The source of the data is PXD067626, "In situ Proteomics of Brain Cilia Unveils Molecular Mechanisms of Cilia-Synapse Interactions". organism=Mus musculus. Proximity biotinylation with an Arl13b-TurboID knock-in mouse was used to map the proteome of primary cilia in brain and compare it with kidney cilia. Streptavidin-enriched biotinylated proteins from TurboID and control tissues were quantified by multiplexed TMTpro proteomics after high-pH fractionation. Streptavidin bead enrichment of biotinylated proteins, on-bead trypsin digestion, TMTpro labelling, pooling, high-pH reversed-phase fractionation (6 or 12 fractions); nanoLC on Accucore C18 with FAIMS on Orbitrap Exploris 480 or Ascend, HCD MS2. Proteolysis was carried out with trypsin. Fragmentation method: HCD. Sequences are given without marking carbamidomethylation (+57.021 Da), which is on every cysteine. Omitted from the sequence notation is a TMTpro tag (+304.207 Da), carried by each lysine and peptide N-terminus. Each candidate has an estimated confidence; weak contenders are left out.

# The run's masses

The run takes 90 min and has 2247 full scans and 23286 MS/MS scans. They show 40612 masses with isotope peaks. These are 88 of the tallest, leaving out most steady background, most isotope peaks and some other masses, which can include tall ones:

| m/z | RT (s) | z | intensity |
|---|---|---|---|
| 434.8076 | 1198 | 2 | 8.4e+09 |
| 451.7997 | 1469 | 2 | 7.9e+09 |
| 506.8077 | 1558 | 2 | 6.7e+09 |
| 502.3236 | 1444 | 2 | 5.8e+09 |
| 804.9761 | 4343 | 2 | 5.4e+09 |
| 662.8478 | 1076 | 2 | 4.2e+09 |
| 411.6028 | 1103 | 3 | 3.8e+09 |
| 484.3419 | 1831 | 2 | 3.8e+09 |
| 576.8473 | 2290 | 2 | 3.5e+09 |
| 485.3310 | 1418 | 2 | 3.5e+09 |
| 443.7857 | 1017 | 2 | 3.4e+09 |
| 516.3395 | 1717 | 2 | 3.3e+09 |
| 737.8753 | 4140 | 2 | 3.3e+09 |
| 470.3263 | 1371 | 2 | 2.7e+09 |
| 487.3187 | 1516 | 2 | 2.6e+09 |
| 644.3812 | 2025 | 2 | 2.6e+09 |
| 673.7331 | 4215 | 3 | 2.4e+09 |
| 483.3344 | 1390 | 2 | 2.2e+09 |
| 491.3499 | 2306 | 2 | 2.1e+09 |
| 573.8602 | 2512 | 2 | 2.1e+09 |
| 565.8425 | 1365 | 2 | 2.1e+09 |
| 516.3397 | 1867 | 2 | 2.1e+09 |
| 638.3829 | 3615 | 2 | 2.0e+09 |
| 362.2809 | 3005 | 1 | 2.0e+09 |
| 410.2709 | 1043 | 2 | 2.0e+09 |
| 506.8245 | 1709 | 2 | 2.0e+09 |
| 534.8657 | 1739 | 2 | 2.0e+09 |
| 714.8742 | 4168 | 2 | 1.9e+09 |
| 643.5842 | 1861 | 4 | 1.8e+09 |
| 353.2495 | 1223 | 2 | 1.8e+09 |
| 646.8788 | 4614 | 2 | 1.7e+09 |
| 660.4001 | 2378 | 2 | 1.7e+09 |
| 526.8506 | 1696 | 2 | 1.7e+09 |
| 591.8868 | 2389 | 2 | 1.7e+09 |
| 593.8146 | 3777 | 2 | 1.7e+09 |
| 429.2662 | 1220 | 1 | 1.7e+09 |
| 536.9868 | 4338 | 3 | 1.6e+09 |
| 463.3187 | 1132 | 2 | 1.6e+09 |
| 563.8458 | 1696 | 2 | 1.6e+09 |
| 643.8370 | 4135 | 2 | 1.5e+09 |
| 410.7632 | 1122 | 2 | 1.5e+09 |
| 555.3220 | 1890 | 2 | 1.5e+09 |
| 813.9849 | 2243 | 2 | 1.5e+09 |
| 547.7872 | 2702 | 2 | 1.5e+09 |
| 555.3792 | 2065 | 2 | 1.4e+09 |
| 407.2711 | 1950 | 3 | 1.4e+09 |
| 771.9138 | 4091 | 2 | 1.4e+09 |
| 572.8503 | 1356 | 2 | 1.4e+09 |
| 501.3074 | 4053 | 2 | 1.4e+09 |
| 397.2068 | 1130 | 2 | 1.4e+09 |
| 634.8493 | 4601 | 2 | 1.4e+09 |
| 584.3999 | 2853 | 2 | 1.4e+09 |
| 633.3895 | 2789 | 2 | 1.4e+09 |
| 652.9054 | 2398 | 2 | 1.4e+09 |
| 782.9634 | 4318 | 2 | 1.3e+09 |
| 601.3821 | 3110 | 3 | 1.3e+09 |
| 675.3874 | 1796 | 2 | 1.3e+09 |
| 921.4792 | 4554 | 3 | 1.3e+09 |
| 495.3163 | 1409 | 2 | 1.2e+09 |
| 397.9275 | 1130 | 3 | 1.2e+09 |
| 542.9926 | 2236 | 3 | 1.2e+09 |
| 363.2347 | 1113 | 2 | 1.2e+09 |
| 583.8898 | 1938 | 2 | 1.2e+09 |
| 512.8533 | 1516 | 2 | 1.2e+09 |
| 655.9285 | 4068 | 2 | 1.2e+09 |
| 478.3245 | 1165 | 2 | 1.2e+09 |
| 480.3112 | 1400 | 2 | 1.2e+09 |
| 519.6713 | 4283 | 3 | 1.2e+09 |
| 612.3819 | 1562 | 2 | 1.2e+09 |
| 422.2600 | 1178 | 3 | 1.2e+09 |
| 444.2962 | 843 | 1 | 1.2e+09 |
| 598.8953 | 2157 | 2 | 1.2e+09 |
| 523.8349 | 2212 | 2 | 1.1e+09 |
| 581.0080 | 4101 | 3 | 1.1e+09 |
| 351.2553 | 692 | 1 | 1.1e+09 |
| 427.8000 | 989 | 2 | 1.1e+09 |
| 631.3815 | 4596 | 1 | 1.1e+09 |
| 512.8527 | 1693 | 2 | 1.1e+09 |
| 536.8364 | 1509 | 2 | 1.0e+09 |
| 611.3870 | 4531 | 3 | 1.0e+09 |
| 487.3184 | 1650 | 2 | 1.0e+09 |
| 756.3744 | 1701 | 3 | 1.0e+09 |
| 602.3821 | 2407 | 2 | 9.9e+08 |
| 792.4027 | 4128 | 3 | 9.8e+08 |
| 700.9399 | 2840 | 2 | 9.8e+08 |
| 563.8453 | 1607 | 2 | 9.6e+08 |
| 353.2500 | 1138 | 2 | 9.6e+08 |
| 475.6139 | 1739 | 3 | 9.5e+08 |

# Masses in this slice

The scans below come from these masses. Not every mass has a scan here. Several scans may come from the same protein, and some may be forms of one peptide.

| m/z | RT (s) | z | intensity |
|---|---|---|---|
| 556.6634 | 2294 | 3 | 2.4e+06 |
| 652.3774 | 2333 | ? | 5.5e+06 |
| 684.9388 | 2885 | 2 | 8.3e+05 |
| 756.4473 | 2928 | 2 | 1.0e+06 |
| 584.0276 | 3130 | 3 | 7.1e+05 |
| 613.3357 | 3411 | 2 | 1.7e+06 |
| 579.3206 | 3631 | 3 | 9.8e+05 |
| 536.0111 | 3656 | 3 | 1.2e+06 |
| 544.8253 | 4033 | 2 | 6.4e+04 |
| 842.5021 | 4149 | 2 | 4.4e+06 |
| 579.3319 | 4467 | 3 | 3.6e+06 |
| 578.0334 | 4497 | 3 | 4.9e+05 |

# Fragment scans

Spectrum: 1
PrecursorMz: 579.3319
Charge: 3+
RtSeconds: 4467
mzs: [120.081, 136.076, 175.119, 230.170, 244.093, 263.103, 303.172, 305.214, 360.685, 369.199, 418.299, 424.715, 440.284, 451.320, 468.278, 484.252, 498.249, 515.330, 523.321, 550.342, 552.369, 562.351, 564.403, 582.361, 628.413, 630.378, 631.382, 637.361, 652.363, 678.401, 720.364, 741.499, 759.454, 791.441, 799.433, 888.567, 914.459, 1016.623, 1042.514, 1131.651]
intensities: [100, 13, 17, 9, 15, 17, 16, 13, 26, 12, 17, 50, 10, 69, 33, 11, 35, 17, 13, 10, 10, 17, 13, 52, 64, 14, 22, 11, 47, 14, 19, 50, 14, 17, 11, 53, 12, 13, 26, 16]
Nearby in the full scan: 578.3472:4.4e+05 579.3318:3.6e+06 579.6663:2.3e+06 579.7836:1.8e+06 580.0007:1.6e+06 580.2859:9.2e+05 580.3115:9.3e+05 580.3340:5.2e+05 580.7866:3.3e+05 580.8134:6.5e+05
Annotation: imm. F (120.08), imm. Y (136.08), y1 (175.12), internal DQ (244.09), b2²⁺ (303.17), intact tag (305.21), b3²⁺ (360.69), b4²⁺ (424.72), a1 (440.28), b1 (468.28), b5²⁺ (498.25), y4 (515.33), y5 (628.41), b3 (720.36), y6 (741.50), y7 (888.57), y8 (1016.62), y9 (1131.65)
Ranked matches:
- YHDQFIINLIR - 99%
Protein: Cytoplasmic dynein 2 heavy chain 1 (Dync2h1, Q45VK7)

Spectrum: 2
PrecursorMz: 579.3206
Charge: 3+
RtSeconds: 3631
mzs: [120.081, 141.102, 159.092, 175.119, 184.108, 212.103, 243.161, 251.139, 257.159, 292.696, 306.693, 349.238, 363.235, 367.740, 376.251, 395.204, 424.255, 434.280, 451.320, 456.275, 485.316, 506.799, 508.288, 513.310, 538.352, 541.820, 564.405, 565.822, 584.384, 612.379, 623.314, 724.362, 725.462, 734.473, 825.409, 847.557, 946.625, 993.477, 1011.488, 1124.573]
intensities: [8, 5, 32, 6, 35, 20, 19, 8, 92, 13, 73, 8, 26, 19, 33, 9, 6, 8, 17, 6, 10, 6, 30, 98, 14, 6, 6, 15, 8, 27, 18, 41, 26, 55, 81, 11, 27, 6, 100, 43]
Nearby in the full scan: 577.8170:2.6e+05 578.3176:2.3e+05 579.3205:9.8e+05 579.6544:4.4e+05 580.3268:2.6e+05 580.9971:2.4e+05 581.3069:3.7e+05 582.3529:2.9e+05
Annotation: imm. W (159.09), y1 (175.12), b2²⁺ (257.16), b3²⁺ (306.69), b4²⁺ (363.24), b1 (376.25), y3 (395.20), b5²⁺ (456.28), a2 (485.32), b6²⁺ (506.80), y4 (508.29), b2 (513.31), a3 (584.38), b3 (612.38), y5 (623.31), y6 (724.36), b4 (725.46), y7 (825.41), y8-H2O (993.48), y8 (1011.49), y9 (1124.57)
Ranked matches:
- AHVLWTTDIYGR - 99%
Protein: Leucine-rich repeat-containing protein 14 (Lrrc14, Q8VC16)

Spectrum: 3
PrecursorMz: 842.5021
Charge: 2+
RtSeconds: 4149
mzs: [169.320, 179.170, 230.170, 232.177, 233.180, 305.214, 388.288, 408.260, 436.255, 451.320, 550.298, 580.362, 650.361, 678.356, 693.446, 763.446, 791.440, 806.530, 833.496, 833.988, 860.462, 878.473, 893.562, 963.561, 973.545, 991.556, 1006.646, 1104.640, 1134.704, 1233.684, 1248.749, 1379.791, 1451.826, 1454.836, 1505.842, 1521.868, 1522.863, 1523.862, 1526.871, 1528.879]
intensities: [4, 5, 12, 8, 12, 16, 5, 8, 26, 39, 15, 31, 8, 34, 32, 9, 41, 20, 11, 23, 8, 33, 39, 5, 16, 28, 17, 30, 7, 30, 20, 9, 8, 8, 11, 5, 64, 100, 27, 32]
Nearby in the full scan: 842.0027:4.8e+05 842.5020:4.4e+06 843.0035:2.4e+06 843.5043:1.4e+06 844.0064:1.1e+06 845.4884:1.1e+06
Annotation: intact tag (305.21), a1 (408.26), b1 (436.26), y1 (451.32), b2 (550.30), y2 (580.36), a3 (650.36), b3 (678.36), y3 (693.45), a4 (763.45), b4 (791.44), y4 (806.53), precursor-H2O²⁺ (833.50), precursor-NH3²⁺ (833.99), b5-H2O (860.46), b5 (878.47), y5 (893.56), a6 (963.56), b6-H2O (973.55), b6 (991.56), y6 (1006.65), b7 (1104.64), y7 (1134.70), b8 (1233.68), y8 (1248.75)
Ranked matches:
- MNQLSLLEK - 99%
Protein: EH domain-binding protein 1 (Ehbp1, Q69ZW3)

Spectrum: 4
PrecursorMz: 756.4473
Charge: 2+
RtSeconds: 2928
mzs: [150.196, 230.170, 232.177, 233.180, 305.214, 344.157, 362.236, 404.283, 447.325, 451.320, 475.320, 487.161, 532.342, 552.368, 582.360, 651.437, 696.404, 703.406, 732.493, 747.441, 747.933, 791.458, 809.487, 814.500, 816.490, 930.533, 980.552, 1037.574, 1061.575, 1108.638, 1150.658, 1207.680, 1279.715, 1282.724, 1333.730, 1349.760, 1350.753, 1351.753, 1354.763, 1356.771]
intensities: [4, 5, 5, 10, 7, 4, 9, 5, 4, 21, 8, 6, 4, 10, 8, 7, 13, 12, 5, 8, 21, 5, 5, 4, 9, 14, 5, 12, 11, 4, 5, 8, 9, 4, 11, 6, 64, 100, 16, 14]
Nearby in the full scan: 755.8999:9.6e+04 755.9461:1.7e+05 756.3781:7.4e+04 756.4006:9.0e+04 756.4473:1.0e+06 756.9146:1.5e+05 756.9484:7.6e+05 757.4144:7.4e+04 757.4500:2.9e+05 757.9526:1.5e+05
Annotation: intact tag (305.21), b1 (362.24), a2 (447.33), y1 (451.32), b2 (475.32), b3 (532.34), y2 (582.36), y3 (696.40), b5 (703.41), precursor-H2O²⁺ (747.44), precursor-NH3²⁺ (747.93), y4 (809.49), b6 (816.49), b7 (930.53), y6 (980.55), y7 (1037.57), b8 (1061.58), y8 (1150.66)
Ranked matches:
- GLGGNLNMK - 99%
Protein: Cytoplasmic dynein 2 heavy chain 1 (Dync2h1, Q45VK7)

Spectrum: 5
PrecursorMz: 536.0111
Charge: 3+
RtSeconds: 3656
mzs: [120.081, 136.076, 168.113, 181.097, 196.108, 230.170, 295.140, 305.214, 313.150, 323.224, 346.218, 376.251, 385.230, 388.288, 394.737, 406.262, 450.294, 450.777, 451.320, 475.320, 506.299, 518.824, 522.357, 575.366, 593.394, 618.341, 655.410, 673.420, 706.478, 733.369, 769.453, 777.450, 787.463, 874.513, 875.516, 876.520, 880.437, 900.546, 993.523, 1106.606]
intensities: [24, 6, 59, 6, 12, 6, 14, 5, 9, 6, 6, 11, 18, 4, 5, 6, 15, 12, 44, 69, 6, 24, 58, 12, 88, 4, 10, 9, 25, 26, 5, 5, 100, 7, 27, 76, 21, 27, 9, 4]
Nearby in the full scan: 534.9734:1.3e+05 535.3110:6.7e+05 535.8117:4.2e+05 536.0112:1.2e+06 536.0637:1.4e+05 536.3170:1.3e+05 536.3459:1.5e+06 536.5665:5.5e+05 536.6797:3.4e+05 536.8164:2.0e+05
Annotation: internal PTN-H2O (295.14), intact tag (305.21), internal PTN (313.15), b1 (376.25), y1 (451.32), b2 (475.32), y2 (522.36), y3 (593.39), b4-H2O (655.41), b4 (673.42), y4 (706.48), b5-H2O (769.45), b5 (787.46), b6 (900.55)
Ranked matches:
- AVPTNIIAAK - 99%
Protein: V-type proton ATPase subunit H (Atp6v1h, Q8BVE3)

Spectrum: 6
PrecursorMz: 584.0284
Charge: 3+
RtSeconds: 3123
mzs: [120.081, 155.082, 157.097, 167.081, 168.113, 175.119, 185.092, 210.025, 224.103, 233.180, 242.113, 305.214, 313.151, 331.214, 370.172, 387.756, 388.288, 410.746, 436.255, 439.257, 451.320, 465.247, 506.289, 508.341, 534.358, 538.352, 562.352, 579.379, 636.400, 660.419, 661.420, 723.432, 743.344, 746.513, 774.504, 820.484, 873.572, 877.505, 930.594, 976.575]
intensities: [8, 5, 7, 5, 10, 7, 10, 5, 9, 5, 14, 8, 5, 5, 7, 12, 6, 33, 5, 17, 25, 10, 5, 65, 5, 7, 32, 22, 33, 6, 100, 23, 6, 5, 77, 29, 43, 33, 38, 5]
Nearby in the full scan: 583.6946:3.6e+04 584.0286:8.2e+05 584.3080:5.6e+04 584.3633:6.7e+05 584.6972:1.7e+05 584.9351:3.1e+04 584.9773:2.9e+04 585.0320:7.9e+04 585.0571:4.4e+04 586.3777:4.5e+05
Annotation: internal GP (155.08), internal GV (157.10), internal PS-H2O (167.08), internal PS (185.09), internal GPS-H2O (224.10), internal GPS (242.11), intact tag (305.21), internal PSGA (313.15), internal PSGAG (370.17), y6²⁺ (410.75), y7²⁺ (439.26), y1 (451.32), y2 (508.34), a3 (534.36), b3 (562.35), y3 (579.38), y4 (636.40), b4 (661.42), y5 (723.43), a5 (746.51), b5 (774.50), y6 (820.48), b6 (873.57), y7 (877.51), b7 (930.59), y8 (976.58)
Ranked matches:
- TGVVIVGPSGAGK - 99%
Protein: Cytoplasmic dynein 2 heavy chain 1 (Dync2h1, Q45VK7)

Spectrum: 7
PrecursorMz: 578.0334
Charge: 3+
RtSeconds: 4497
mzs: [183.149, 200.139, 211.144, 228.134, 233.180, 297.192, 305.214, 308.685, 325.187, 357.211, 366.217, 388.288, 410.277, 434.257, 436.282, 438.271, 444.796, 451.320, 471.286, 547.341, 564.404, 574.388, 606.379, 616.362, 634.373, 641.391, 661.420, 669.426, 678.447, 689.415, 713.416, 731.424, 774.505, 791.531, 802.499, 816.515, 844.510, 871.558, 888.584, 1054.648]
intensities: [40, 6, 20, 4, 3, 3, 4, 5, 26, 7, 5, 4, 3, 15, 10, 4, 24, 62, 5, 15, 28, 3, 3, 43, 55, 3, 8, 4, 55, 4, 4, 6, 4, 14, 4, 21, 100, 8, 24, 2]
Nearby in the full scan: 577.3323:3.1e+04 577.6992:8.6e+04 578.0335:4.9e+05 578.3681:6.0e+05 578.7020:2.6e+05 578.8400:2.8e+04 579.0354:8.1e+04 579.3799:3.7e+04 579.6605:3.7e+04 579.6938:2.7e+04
Annotation: internal PL-CO (183.15), internal LN-CO (200.14), internal PL (211.14), internal LN (228.13), intact tag (305.21), internal PLN (325.19), b1 (434.26), y5-NH3²⁺ (436.28), internal LPLN (438.27), y5²⁺ (444.80), y1 (451.32), b2 (547.34), y2 (564.40), a3 (606.38), b3-H2O (616.36), b3 (634.37), y3-NH3 (661.42), y3 (678.45), b4-H2O (713.42), b4 (731.42), y4-NH3 (774.51), y4 (791.53), a5 (816.52), b5 (844.51), y5-NH3 (871.56), y5 (888.58), b7 (1054.65)
Ranked matches:
- ELSPLPLNLK - 99%
Protein: Cytoplasmic dynein 2 heavy chain 1 (Dync2h1, Q45VK7)

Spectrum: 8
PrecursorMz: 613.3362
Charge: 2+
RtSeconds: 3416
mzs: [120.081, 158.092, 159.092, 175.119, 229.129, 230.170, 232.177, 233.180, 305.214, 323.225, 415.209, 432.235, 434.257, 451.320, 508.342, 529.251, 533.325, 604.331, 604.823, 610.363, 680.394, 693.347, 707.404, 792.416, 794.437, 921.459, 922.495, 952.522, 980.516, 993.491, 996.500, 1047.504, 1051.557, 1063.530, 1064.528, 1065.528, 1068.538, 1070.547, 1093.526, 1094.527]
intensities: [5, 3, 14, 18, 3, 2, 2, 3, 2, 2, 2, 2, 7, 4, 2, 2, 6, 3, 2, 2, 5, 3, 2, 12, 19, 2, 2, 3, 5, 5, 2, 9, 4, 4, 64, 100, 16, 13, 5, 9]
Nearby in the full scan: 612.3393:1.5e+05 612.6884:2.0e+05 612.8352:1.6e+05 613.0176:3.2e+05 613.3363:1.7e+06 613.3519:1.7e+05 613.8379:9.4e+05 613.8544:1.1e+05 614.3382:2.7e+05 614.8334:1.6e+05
Annotation: imm. F (120.08), y1-NH3 (158.09), imm. W (159.09), y1 (175.12), y2-NH3 (229.13), intact tag (305.21), y3-NH3 (415.21), y3 (432.24), b1 (434.26), y4-NH3 (529.25), b2 (533.33), precursor-H2O²⁺ (604.33), precursor-NH3²⁺ (604.82), b3 (680.39), y5 (693.35), y6 (792.42), b4 (794.44), a5 (952.52), b5 (980.52), b6 (1051.56)
Ranked matches:
- EVFNWAR - 99%
Protein: Cytoplasmic dynein 2 heavy chain 1 (Dync2h1, Q45VK7)

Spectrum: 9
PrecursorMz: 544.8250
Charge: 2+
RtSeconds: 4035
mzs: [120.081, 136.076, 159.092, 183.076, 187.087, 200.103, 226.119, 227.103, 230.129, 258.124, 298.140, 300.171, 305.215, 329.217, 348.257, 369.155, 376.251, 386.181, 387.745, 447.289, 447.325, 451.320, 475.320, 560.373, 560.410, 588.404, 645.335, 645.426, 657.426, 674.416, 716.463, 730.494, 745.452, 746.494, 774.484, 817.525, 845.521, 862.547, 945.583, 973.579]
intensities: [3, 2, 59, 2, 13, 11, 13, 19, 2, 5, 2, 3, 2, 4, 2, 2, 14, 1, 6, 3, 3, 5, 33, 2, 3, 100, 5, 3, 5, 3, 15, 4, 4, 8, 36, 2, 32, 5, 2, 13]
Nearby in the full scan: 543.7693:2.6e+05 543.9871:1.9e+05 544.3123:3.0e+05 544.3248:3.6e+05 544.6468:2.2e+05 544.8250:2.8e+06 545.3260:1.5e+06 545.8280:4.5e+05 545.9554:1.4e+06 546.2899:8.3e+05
Annotation: imm. W (159.09), internal AQ (200.10), y2-H2O (226.12), y2-NH3 (227.10), internal WA-CO (230.13), internal WA (258.12), y3-NH3 (298.14), internal LW (300.17), intact tag (305.22), a1 (348.26), b1 (376.25), internal WAQ (386.18), a2 (447.33), b2 (475.32), a3 (560.41), b3 (588.40), b4 (774.48), a5 (817.53), b5 (845.52), a6 (945.58), b6 (973.58)
Ranked matches:
- AVLWAQP - 75%
Protein: Autophagy-related protein 16-1 (Atg16l1, Q8C0J2), if the peptide is right

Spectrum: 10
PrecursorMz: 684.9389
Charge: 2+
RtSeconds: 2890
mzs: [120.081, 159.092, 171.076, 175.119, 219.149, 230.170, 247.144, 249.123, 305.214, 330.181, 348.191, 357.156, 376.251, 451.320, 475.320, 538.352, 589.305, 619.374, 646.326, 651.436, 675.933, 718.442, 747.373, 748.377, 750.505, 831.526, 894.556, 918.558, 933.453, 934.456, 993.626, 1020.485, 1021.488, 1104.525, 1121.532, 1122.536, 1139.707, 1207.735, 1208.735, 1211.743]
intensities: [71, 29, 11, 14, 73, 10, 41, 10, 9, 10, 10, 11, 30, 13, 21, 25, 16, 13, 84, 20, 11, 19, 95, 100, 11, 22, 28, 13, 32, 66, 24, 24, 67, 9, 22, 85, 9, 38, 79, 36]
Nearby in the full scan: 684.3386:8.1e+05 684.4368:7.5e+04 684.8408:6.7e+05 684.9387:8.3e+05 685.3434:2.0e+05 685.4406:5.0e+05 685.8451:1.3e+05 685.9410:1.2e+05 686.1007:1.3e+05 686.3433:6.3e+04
Annotation: intact tag (305.21), b1 (376.25), y1 (451.32), b2 (475.32), y2 (538.35), b4 (619.37), y3 (651.44), precursor-H2O²⁺ (675.93), b5 (718.44), y4 (750.51), b6 (831.53), y6 (894.56), b7 (918.56), y7 (993.63)
Ranked matches:
- AVGSVLSK - 99%
Protein: Vacuolar protein sorting-associated protein 33A (Vps33a, Q9D2N9)

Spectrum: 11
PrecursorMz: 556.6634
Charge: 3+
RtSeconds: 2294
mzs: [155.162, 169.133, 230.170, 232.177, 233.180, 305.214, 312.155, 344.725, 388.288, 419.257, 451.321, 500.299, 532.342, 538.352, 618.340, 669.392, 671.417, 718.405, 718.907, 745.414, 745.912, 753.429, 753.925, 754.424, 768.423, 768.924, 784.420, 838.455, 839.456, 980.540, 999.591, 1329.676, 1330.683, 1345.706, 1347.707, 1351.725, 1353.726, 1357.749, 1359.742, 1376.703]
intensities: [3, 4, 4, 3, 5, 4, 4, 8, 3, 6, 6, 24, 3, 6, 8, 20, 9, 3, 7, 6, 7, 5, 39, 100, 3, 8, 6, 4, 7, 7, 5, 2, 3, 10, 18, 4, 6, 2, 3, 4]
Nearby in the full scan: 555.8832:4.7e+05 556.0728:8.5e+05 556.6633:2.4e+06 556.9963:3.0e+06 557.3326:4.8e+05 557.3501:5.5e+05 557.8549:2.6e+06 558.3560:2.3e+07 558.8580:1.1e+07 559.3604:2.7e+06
Annotation: intact tag (305.21), internal PVD (312.16), b3²⁺ (344.73), b1 (419.26), y1 (451.32), b6²⁺ (500.30), b2 (532.34), y2 (538.35), y3 (669.39), b3-NH3 (671.42), y4 (784.42), y6 (980.54), b6 (999.59)
Ranked matches:
- NLRPVDMSK - 99%
Protein: EH domain-binding protein 1 (Ehbp1, Q69ZW3)

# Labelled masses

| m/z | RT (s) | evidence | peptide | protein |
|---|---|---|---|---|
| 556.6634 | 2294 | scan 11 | NLRPVDMSK | Ehbp1 |
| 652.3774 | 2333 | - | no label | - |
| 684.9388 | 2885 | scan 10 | AVGSVLSK | Vps33a |
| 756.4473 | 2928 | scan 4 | GLGGNLNMK | Dync2h1 |
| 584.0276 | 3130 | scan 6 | TGVVIVGPSGAGK | Dync2h1 |
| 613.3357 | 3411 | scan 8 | EVFNWAR | Dync2h1 |
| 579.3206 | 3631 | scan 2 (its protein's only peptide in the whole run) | AHVLWTTDIYGR | Lrrc14 (rests on one peptide) |
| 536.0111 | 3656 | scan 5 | AVPTNIIAAK | Atp6v1h |
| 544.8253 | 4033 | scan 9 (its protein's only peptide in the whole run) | AVLWAQP (uncertain) | Atg16l1, if the peptide is right (rests on one peptide) |
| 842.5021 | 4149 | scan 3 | MNQLSLLEK | Ehbp1 |
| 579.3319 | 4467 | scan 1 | YHDQFIINLIR | Dync2h1 |
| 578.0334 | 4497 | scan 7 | ELSPLPLNLK | Dync2h1 |

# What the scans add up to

- Scans 1, 4, 6, 7 and 8: 5 peptides of Cytoplasmic dynein 2 heavy chain 1 (Dync2h1, Q45VK7). These scans cover residues 1973-1985, 2184-2203, 2211-2217 and 3701-3710 of its 4306 residues.
- Scans 3 and 11: 2 peptides of EH domain-binding protein 1 (Ehbp1, Q69ZW3). These scans cover residues 344-352 and 1133-1141 of its 1231 residues.